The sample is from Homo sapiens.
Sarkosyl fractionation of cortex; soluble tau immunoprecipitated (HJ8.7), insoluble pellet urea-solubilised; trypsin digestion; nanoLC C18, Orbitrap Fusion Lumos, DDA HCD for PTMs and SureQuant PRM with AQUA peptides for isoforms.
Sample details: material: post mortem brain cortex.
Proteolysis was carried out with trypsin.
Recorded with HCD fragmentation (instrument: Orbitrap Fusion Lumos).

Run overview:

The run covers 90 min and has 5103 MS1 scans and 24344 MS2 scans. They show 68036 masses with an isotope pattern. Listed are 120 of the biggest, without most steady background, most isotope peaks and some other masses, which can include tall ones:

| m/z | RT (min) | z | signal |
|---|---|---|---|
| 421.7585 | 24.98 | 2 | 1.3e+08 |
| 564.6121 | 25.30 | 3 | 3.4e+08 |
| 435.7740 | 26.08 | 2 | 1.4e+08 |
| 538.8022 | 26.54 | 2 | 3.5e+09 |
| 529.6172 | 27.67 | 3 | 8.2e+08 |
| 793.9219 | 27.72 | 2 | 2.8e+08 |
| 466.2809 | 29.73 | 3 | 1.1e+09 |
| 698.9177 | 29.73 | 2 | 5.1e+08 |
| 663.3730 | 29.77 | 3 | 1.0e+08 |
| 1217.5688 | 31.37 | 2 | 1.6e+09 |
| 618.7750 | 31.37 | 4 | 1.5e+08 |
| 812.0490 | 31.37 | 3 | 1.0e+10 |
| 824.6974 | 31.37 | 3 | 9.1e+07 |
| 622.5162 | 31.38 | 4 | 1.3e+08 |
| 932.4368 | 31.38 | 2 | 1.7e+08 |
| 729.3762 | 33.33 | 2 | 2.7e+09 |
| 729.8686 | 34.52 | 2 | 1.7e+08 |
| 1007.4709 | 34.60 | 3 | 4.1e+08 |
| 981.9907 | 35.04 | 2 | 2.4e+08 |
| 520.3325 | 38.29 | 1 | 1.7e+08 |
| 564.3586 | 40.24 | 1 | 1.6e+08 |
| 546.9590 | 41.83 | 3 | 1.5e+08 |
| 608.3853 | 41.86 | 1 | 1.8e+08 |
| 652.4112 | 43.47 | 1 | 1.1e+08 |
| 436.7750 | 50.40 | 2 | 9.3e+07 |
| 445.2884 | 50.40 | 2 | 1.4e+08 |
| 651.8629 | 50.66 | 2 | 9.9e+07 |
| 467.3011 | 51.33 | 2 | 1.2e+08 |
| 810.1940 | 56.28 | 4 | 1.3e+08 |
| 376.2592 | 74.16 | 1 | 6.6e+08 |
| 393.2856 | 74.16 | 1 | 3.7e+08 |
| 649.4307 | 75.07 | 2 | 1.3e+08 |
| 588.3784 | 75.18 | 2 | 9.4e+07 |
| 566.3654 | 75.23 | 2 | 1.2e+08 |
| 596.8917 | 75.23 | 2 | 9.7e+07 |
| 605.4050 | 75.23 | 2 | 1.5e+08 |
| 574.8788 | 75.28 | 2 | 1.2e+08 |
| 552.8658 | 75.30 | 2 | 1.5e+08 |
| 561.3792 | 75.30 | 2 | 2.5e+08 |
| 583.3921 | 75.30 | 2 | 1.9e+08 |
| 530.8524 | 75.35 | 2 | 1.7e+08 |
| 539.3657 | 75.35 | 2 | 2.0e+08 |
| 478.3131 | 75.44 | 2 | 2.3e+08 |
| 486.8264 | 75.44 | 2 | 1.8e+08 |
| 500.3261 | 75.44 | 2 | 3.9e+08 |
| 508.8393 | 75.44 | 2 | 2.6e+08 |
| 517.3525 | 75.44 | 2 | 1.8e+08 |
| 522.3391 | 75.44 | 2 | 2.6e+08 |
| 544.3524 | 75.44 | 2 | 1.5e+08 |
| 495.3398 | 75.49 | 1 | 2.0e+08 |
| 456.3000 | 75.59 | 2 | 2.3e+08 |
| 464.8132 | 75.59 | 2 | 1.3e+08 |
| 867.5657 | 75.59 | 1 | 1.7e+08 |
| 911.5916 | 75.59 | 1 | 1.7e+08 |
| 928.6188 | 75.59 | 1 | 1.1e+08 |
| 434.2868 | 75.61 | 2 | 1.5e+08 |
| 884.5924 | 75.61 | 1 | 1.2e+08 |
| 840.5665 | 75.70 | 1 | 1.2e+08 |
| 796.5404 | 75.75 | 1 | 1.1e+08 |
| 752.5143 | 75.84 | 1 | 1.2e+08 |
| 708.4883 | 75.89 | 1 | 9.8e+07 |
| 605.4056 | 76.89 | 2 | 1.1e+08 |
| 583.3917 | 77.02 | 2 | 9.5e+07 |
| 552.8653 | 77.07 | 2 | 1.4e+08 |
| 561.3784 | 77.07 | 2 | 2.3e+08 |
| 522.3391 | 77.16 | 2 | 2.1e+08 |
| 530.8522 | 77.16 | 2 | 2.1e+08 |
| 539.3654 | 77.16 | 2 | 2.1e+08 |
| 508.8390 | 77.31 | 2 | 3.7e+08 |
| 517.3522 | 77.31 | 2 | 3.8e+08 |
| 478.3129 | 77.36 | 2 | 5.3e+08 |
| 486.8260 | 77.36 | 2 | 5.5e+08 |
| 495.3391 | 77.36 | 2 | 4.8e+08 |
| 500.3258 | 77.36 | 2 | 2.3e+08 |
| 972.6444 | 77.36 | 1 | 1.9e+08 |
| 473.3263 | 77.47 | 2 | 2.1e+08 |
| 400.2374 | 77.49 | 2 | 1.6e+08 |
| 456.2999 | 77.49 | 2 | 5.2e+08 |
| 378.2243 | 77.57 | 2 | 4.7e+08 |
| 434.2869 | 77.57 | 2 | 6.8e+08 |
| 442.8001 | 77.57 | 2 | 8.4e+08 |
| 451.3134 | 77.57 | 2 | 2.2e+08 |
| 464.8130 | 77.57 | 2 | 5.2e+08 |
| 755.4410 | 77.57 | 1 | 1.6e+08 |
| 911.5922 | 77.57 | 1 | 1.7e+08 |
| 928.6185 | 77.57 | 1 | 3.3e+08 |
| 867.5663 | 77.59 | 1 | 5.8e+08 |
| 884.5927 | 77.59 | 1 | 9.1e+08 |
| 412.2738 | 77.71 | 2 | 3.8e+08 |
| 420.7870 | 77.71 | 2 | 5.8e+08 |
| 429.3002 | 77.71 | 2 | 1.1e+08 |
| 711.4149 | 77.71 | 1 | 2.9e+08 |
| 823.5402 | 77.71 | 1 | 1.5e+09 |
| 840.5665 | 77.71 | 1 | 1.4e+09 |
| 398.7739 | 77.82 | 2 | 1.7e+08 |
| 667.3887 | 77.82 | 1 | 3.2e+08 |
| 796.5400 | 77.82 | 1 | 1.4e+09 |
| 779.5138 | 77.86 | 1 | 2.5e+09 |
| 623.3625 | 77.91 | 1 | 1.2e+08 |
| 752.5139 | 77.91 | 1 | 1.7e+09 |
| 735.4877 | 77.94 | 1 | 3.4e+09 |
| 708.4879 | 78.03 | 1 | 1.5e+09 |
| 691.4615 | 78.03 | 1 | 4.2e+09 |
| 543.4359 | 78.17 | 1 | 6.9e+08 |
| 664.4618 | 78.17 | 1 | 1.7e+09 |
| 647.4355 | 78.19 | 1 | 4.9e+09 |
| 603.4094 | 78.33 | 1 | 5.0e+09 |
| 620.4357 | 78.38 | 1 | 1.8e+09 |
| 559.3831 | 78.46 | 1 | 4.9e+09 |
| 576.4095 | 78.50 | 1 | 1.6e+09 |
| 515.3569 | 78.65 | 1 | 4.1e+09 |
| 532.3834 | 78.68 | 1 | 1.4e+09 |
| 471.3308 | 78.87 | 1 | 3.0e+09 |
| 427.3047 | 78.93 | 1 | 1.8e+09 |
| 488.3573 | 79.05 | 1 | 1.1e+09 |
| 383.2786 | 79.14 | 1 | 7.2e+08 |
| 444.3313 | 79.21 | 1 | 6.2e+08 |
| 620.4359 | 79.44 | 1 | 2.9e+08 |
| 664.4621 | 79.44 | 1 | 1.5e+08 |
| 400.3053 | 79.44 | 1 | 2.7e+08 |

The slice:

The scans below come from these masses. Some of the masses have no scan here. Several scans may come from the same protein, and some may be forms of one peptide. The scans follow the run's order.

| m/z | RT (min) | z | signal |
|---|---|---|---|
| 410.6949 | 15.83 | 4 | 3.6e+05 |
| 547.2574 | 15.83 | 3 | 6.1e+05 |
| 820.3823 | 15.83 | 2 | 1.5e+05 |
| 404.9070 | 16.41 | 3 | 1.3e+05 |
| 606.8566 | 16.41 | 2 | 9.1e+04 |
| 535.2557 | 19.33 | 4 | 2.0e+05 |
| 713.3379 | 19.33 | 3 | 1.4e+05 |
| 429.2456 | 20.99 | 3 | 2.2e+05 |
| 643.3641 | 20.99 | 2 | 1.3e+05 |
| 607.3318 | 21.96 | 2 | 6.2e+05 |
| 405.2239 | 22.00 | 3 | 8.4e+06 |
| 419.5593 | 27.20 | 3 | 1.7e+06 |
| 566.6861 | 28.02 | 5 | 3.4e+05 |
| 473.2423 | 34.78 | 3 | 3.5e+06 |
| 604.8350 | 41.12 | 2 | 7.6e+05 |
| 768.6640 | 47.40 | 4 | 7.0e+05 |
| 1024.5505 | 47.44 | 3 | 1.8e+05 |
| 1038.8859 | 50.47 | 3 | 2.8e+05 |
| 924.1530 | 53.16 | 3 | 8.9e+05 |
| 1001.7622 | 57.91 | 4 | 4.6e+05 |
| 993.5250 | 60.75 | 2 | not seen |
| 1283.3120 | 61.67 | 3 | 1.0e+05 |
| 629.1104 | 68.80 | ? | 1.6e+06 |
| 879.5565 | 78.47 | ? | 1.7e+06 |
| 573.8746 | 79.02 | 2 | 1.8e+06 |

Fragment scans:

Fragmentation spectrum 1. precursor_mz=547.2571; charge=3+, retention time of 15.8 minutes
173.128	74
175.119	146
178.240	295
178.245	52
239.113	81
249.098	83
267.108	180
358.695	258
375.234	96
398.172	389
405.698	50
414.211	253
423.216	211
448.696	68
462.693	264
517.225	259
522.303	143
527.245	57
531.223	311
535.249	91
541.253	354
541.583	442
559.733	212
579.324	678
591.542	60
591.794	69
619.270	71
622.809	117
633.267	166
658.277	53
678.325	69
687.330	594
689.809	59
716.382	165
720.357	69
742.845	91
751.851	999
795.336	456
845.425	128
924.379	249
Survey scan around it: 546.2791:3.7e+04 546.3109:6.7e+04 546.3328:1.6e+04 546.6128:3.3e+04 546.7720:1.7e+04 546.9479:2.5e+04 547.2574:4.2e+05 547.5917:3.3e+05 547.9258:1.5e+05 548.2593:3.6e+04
Identified fragments:
mz,ion
175.12,y1
239.11,a2
249.10,b2-H2O
267.11,b2
358.70,y6(2+)
375.23,y3
398.17,b6(2+)
414.21,y7-H2O(2+)
423.22,y7(2+)
462.69,b7(2+)
522.30,y4
531.22,b8(2+)
541.25,prec-H2O(3+)
541.58,prec-NH3(3+)
559.73,b9(2+)
579.32,y5
622.81,y10(2+)
633.27,b10(2+)
678.33,y11-H2O(2+)
687.33,y11(2+)
689.81,b11(2+)
716.38,y6
742.85,y12-H2O(2+)
751.85,y12(2+)
795.34,b6
845.43,y7
924.38,b7
Possible peptides:
* HEERQDEHGFISR - 0.99
Source protein: Alpha-crystallin B chain (CRYAB, P02511)

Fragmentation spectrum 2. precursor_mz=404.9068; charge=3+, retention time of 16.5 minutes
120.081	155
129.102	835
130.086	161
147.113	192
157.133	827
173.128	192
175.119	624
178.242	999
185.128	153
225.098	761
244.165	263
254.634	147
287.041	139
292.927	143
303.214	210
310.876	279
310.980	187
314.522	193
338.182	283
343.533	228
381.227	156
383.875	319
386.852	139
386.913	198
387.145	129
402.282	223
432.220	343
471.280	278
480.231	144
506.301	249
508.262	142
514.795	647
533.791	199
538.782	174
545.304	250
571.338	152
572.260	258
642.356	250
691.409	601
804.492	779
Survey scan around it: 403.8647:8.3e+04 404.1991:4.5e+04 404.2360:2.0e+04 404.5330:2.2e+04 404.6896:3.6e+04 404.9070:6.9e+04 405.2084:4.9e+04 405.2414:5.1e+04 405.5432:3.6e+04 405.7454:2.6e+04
Identified fragments:
mz,ion
157.13,a2
175.12,y1
185.13,b2
244.17,a3
303.21,y2
314.52,y8(3+)
338.18,int(LSH)
343.53,y9(3+)
381.23,y10(3+)
402.28,y3
471.28,y8(2+)
514.80,y9(2+)
571.34,y10(2+)
691.41,y6
804.49,y7
Possible peptides:
* ALSHLSTTVKR - 0.99
Source protein: Rap guanine nucleotide exchange factor 4 (RAPGEF4, Q8WZA2)

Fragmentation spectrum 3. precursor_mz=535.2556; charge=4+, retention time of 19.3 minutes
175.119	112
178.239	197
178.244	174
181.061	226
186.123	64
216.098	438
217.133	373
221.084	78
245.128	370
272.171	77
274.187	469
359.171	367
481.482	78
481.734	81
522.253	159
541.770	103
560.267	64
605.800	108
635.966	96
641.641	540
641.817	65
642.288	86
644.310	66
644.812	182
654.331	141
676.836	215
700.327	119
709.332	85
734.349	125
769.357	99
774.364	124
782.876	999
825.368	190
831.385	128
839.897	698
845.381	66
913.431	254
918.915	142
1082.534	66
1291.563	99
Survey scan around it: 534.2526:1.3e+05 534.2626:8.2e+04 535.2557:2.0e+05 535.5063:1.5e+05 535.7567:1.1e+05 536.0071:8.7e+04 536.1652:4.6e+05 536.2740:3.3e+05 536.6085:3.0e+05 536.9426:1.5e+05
Identified fragments:
mz,ion
175.12,y1
216.10,b2
217.13,int(PF-CO)
245.13,int(PF)
274.19,y2
359.17,int(PFN)
481.48,y17(4+)
481.73,y17(4+) M+1
522.25,y14(3+)
541.77,y9(2+)
560.27,y15(3+)
605.80,y10(2+)
641.64,y17(3+)
642.29,int(PFNPDA)
654.33,y5
676.84,y12(2+)
734.35,y13(2+)
769.36,y6
774.36,y14-NH3(2+)
782.88,y14(2+)
831.39,y15-NH3(2+)
839.90,y15(2+)
913.43,y16(2+)
1082.53,y9
Possible peptides:
* SQPFNPDAAQANKN(deam)HQDVR - 0.95
Source protein: Rap guanine nucleotide exchange factor 4 (RAPGEF4, Q8WZA2)

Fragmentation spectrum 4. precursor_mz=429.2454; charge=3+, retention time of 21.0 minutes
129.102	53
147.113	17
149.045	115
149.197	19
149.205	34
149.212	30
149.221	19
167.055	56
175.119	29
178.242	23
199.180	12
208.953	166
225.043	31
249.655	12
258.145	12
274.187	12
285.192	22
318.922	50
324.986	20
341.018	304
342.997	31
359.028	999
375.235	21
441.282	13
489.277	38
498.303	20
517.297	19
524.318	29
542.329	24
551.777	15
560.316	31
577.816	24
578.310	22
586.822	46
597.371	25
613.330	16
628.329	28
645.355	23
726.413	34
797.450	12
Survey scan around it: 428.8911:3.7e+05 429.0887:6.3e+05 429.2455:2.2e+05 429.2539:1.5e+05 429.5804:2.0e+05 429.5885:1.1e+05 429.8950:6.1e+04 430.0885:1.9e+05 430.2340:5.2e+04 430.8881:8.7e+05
Identified fragments:
mz,ion
175.12,y1
199.18,a2
249.66,b4(2+)
274.19,y2
375.24,y3
489.28,y4
498.30,b4
560.32,y5
577.82,y10-H2O(2+)
578.31,y10-NH3(2+)
586.82,y10(2+)
597.37,b5
726.41,b6
797.45,b7
Possible peptides:
* ILRDVEANTVR - 0.90
Source protein: Rap guanine nucleotide exchange factor 4 (RAPGEF4, Q8WZA2)
Further peaks fit a co-eluting peptide: KLQATVQELQK (3+, m/z 429.25): y1 147.11, b4 441.28, y4 517.30, b5 542.33, y5 645.36

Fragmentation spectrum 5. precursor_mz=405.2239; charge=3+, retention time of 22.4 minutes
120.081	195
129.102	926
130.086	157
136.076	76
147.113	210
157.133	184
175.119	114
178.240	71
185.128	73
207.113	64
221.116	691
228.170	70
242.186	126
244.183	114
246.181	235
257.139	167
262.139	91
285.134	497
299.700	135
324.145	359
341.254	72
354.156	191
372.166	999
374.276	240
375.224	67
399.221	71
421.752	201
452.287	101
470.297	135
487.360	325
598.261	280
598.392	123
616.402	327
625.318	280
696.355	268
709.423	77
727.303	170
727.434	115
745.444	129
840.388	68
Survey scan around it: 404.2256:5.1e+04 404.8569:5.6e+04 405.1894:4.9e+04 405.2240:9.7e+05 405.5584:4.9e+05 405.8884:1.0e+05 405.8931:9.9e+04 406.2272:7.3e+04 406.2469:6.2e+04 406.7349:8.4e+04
Identified fragments:
mz,ion
120.08,imm(F)
129.10,y1-H2O
130.09,y1-NH3
147.11,y1
228.17,y2-H2O
242.19,int(LK)
244.18,y4(2+)
246.18,y2
257.14,a2
285.13,b2
299.70,y5-H2O(2+)
341.25,int(LKV)
354.16,b3-H2O
372.17,b3
374.28,y3
399.22,prec-H2O(3+)
421.75,y7(2+)
470.30,int(ELKV)
487.36,y4
598.26,b5
598.39,y5-H2O
616.40,y5
727.30,b6
727.43,y6-H2O
745.44,y6
840.39,b7
Possible peptides:
* HFSPEELKVK - 0.99
Source protein: Alpha-crystallin B chain (CRYAB, P02511)

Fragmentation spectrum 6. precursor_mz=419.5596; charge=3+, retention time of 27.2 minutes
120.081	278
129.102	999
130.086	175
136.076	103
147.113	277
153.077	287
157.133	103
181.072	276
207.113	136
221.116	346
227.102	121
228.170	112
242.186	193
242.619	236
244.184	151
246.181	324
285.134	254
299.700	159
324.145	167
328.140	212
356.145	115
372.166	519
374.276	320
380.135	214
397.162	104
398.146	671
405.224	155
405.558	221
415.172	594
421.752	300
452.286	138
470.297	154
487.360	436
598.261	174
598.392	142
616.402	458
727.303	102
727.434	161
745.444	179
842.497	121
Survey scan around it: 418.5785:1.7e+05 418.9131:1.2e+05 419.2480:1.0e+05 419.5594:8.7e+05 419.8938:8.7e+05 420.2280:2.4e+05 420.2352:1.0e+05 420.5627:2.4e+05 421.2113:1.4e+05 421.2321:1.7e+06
Relative to scan 5, the neutral mass is about 43.01 Da heavier. Recurring here: scan 5's y1, y2, y3, y4, y4(2+), y5, y6 and y7(2+). Moved by the same mass: scan 5's b2 to 328.14, b3 to 415.17.
Identified fragments:
mz,ion
120.08,imm(F)
129.10,y1-H2O
130.09,y1-NH3
147.11,y1
153.08,a1
181.07,b1
227.10,int(PE)
228.17,y2-H2O
242.19,int(LK)
244.18,y4(2+)
246.18,y2
299.70,y5-H2O(2+)
328.14,b2
356.15,int(PEE)
374.28,y3
397.16,b3-H2O
415.17,b3
421.75,y7(2+)
470.30,int(ELKV)
487.36,y4
598.39,y5-H2O
616.40,y5
727.43,y6-H2O
745.44,y6
842.50,y7
Possible peptides:
* (carb)-HFSPEELKVK - 0.90
Source protein: Alpha-crystallin B chain (CRYAB, P02511)

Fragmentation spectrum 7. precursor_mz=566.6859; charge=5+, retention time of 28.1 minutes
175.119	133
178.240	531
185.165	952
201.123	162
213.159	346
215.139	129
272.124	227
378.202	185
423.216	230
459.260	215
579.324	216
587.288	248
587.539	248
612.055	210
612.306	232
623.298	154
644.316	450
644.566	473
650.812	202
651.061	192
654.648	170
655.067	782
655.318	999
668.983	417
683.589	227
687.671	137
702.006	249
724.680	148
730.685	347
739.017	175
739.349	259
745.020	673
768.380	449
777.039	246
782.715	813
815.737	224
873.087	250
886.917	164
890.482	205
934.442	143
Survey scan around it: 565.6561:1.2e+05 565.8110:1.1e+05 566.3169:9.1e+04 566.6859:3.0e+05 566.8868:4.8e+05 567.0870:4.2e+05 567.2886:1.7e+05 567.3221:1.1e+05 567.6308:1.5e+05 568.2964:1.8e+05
Identified fragments:
mz,ion
175.12,y1
185.17,a2
213.16,b2
272.12,int(GDV)
423.22,y7(2+)
579.32,y5
623.30,y15(3+)
668.98,y16(3+)
702.01,y17(3+)
745.02,y18(3+)
782.72,y19(3+)
815.74,y20(3+)
873.09,y22(3+)
934.44,y15(2+)
Possible peptides:
* VLGDVIEVHGK(carb)HEERQDEHGFISR - 0.35
Source protein: Alpha-crystallin B chain (CRYAB, P02511), if the peptide is right

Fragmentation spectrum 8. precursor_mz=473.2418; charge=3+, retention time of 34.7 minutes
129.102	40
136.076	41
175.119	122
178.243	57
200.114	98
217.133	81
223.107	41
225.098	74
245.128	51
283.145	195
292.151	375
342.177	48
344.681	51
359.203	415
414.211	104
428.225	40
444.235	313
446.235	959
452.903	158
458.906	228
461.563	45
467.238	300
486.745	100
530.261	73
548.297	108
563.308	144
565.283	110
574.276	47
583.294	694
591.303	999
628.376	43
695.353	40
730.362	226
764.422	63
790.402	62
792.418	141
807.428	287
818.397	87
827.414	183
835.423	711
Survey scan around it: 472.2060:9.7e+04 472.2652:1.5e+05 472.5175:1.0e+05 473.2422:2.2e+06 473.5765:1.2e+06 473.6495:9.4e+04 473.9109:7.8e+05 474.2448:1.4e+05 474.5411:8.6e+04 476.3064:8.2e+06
Identified fragments:
mz,ion
175.12,y1
200.11,b1
217.13,int(PF-CO)
225.10,int(HS)
245.13,int(PF)
283.15,y5-H2O(2+)
292.15,y5(2+)
342.18,y3-NH3
344.68,b5(2+)
359.20,y3
414.21,y7(2+)
428.23,y4-H2O
444.24,b3
446.24,y4
467.24,prec-H2O(3+)
486.75,b7(2+)
530.26,b8(2+)
563.31,a4
565.28,y5-H2O
574.28,b4-NH3
583.29,y5
591.30,b4
730.36,y6
807.43,a6
818.40,b6-NH3
827.41,y7
835.42,b6
Possible peptides:
* (carb)-RPFFPFHSPSR - 0.85
Source protein: Alpha-crystallin B chain (CRYAB, P02511)

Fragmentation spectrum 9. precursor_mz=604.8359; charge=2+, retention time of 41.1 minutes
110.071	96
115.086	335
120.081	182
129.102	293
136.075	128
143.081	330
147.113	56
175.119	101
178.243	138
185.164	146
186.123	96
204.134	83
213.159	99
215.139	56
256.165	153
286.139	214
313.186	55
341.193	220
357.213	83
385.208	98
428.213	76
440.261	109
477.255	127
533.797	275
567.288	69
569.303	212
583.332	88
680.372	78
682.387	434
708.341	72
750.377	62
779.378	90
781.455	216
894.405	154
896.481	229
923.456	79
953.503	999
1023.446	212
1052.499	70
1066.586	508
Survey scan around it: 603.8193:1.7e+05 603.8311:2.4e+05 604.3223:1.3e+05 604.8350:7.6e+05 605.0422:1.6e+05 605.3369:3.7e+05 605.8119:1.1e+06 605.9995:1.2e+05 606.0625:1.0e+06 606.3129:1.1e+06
Identified fragments:
mz,ion
110.07,imm(H)
115.09,a1
129.10,y1-H2O
143.08,b1
147.11,y1
185.16,int(VI-CO)
186.12,y2-H2O
204.13,y2
213.16,int(VI)
256.17,b2
286.14,int(LGD)
313.19,b3
341.19,y3
385.21,int(LGDV)
428.21,b4
440.26,y4
477.26,y9(2+)
533.80,y10(2+)
569.30,y5
682.39,y6
781.46,y7
896.48,y8
953.50,y9
1066.59,y10
Possible peptides:
* (carb)-VLGDVIEVHGK - 0.80
Source protein: Alpha-crystallin B chain (CRYAB, P02511), if the peptide is right

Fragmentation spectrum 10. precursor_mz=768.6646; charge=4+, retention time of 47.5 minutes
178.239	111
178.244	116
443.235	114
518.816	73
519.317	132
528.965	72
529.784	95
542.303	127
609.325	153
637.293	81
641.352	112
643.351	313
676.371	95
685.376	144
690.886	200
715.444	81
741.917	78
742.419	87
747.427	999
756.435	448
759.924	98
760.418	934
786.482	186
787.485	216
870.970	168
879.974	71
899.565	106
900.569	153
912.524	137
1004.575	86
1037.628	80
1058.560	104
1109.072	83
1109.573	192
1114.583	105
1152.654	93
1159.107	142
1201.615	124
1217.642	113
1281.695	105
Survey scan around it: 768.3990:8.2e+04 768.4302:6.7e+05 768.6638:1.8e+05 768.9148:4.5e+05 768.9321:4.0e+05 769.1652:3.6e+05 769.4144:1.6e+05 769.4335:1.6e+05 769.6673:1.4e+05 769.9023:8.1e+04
Identified fragments:
mz,ion
443.24,y4
529.78,b9(2+)
542.30,y5
643.35,y6
676.37,b12-H2O(2+)
685.38,b12(2+)
741.92,b13(2+)
742.42,b13(2+) M+1
756.44,y7
912.52,y9
1058.56,b9
1109.07,b21(2+)
1109.57,b21(2+) M+1
1114.58,y11
1201.62,y12
Possible peptides:
* KYRIPADVDPLTITSSLSSDGVLTVNGPR - 0.90
Source protein: Alpha-crystallin B chain (CRYAB, P02511)

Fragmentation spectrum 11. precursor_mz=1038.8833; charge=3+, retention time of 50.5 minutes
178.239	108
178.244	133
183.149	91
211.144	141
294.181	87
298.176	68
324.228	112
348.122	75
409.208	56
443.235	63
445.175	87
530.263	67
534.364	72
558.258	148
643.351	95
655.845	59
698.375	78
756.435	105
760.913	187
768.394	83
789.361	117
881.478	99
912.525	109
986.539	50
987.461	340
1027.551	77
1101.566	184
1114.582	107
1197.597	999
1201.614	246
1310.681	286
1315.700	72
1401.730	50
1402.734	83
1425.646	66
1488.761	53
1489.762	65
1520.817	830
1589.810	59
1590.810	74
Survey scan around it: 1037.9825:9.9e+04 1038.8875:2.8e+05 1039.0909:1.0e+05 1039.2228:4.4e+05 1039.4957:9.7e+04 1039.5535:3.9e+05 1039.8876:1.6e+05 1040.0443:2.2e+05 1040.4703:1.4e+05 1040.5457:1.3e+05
Identified fragments:
mz,ion
443.24,y4
643.35,y6
756.44,y7
912.53,y9
986.54,b8
1027.55,y10
1101.57,b9
1114.58,y11
1201.61,y12
1401.73,y14
1402.73,y14 M+1
1488.76,y15
1489.76,y15 M+1
1589.81,y16
1590.81,y16 M+1
Possible peptides:
* (carb)-KYRIPADVDPLTITSSLSSDGVLTVNGPR - 0.20
* K(carb)YRIPADVDPLTITSSLSSDGVLTVNGPR - 0.10
The peaks do not settle the modification site.
Source protein: Alpha-crystallin B chain (CRYAB, P02511), if the peptide is right

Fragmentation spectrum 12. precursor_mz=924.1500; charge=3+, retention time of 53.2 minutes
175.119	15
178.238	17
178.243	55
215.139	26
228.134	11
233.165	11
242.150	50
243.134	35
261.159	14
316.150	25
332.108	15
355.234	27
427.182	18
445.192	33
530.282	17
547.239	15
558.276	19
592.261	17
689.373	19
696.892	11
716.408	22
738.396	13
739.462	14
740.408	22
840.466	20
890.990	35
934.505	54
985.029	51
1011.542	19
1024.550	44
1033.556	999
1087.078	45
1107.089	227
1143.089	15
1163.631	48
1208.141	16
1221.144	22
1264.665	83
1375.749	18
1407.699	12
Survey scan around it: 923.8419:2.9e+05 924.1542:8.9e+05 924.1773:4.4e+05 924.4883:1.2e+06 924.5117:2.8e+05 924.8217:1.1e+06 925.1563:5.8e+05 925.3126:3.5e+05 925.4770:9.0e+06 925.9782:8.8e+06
Identified fragments:
mz,ion
175.12,y1
215.14,a2
233.17,int(LF-CO)
243.13,b2
261.16,int(LF)
316.15,int(SDL)
332.11,int(ESD)
427.18,b4-H2O
445.19,b4
530.28,a5
558.28,b5
696.89,y11(2+)
716.41,y6
740.41,y12(2+)
840.47,y14(2+)
890.99,y15(2+)
934.51,y16(2+)
985.03,y17(2+)
1024.55,y18-H2O(2+)
1033.56,y18(2+)
1107.09,y19(2+)
1163.63,y20(2+)
1221.14,y21(2+)
1264.67,y22(2+)
1375.75,y11-NH3
Possible peptides:
* LESDLFPTSTSLSPFYLRPPSFLR - 0.99
Source protein: Alpha-crystallin B chain (CRYAB, P02511)

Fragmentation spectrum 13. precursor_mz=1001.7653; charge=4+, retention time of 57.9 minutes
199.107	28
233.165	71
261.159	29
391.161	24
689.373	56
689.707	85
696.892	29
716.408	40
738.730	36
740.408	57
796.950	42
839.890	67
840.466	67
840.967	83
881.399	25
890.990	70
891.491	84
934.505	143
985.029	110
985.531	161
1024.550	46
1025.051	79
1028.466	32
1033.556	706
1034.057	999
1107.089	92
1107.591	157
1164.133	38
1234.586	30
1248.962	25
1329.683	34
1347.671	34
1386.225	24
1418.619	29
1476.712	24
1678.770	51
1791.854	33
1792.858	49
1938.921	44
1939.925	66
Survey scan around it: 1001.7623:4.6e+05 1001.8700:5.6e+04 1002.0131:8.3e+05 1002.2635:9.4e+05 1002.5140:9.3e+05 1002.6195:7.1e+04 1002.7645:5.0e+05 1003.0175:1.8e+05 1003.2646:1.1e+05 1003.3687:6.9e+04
Relative to scan 12, the neutral mass is about 1233.60 Da heavier. Recurring here: that scan's y11(2+), y12(2+), y14(2+), y15(2+), y16(2+), y17(2+), y18(2+) and y19(2+). Moved by the same mass: that scan's b2 to 1476.71 (b12 here), b4 to 1678.77 (b14 here), b5 to 1791.85 (b15 here).
Identified fragments:
mz,ion
199.11,int(PT)
233.17,a2
261.16,b2
391.16,int(FDQ)
689.37,y18(3+)
689.71,y18(3+) M+1
696.89,y11(2+)
716.41,y6
740.41,y12(2+)
796.95,y13(2+)
839.89,b14(2+)
840.47,y14(2+)
840.97,y14(2+) M+1
890.99,y15(2+)
891.49,y15(2+) M+1
934.51,y16(2+)
985.03,y17(2+)
985.53,y17(2+) M+1
1024.55,y18-H2O(2+)
1025.05,y18-NH3(2+)
1033.56,y18(2+)
1034.06,y18(2+) M+1
1107.09,y19(2+)
1107.59,y19(2+) M+1
1234.59,b10
1347.67,b11
1476.71,b12
1678.77,b14
1791.85,b15
1792.86,b15 M+1
1938.92,b16
1939.93,b16 M+1
Possible peptides:
* LFDQFFGEHLLESDLFPTSTSLSPFYLRPPSFLR - 0.90
Source protein: Alpha-crystallin B chain (CRYAB, P02511)

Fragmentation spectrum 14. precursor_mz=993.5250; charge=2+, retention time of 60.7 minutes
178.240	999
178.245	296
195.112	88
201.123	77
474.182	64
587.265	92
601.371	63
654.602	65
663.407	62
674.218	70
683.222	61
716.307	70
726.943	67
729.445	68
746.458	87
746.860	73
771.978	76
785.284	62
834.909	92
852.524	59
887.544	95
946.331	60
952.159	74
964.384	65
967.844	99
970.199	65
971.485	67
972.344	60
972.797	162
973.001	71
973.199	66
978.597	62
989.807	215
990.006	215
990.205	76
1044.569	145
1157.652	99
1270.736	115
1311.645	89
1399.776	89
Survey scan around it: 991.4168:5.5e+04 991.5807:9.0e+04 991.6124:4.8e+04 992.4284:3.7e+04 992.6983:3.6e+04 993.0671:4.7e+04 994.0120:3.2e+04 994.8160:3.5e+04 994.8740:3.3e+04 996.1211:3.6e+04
Identified fragments: -
Possible peptides: unassigned

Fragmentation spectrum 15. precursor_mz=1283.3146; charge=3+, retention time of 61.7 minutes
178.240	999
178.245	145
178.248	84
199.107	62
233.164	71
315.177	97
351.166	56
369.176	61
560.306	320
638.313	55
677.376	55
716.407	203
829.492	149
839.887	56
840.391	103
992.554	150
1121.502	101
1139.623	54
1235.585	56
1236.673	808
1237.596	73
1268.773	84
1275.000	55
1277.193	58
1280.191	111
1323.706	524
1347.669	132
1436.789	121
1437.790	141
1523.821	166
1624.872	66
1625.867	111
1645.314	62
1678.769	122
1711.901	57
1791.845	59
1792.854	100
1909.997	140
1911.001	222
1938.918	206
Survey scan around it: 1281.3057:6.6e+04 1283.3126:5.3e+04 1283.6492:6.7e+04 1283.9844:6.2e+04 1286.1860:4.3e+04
Relative to scan 13, the neutral mass is about 156.11 Da lighter. Shared peaks include that scan's b11, b14, b14(2+), b15 and b16. Shifted by that mass: scan 13's y6 to 560.31 (y5 here).
Identified fragments:
mz,ion
199.11,int(PT)
233.16,a2
560.31,y5
677.38,int(PFYLR)
716.41,y6
829.49,y7
839.89,b14(2+)
840.39,b14(2+) M+1
992.55,y8
1121.50,b9
1139.62,y9
1236.67,y10
1323.71,y11
1347.67,b11
1436.79,y12
1437.79,y12 M+1
1523.82,y13
1624.87,y14
1625.87,y14 M+1
1678.77,b14
1711.90,y15
1791.85,b15
1792.85,b15 M+1
1910.00,y17
1911.00,y17 M+1
1938.92,b16
Possible peptides:
* LFDQFFGEHLLESDLFPTSTSLSPFYLRPPSFL - 0.99
Source protein: Alpha-crystallin B chain (CRYAB, P02511)

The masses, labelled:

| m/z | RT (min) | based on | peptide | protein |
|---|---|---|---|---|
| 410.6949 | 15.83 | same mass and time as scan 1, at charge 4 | HEERQDEHGFISR | CRYAB |
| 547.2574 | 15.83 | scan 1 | HEERQDEHGFISR | CRYAB |
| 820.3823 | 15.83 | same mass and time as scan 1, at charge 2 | HEERQDEHGFISR | CRYAB |
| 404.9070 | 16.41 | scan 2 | ALSHLSTTVKR | RAPGEF4 |
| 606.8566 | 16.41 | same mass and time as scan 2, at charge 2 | ALSHLSTTVKR | RAPGEF4 |
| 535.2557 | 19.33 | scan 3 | SQPFNPDAAQANKN(deam)HQDVR | RAPGEF4 |
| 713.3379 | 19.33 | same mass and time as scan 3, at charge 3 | SQPFNPDAAQANKN(deam)HQDVR | RAPGEF4 |
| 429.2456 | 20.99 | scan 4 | ILRDVEANTVR | RAPGEF4 |
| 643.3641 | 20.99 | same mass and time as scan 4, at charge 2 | ILRDVEANTVR | RAPGEF4 |
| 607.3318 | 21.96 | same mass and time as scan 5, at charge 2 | HFSPEELKVK | CRYAB |
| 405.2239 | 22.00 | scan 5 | HFSPEELKVK | CRYAB |
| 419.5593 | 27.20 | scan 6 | (carb)-HFSPEELKVK | CRYAB |
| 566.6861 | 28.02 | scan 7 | VLGDVIEVHGK(carb)HEERQDEHGFISR (only a guess) | CRYAB, if the peptide is right |
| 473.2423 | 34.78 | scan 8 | (carb)-RPFFPFHSPSR | CRYAB |
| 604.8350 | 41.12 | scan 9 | (carb)-VLGDVIEVHGK (uncertain) | CRYAB, if the peptide is right |
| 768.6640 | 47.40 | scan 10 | KYRIPADVDPLTITSSLSSDGVLTVNGPR | CRYAB |
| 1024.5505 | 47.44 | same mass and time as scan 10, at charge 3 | KYRIPADVDPLTITSSLSSDGVLTVNGPR | CRYAB |
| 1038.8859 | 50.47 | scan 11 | (carb)-KYRIPADVDPLTITSSLSSDGVLTVNGPR (only a guess) | CRYAB, if the peptide is right |
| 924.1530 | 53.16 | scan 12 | LESDLFPTSTSLSPFYLRPPSFLR | CRYAB |
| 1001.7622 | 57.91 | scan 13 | LFDQFFGEHLLESDLFPTSTSLSPFYLRPPSFLR | CRYAB |
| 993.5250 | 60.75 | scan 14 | no label | - |
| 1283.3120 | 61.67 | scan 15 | LFDQFFGEHLLESDLFPTSTSLSPFYLRPPSFL | CRYAB |
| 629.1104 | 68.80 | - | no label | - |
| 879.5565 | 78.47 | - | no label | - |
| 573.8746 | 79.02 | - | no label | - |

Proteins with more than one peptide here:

- Scans 1, 5, 6, 8, 10, 12, 13 and 15: 7 peptides of Alpha-crystallin B chain (CRYAB, P02511). These scans cover residues 12-56, 83-92, 104-116 and 121-149 of its 175 residues. Scans 7, 9 and 11 may belong here too.
- Scans 2, 3 and 4: 3 peptides of Rap guanine nucleotide exchange factor 4 (RAPGEF4, Q8WZA2). These scans cover residues 356-366, 456-466 and 966-984 of its 1011 residues.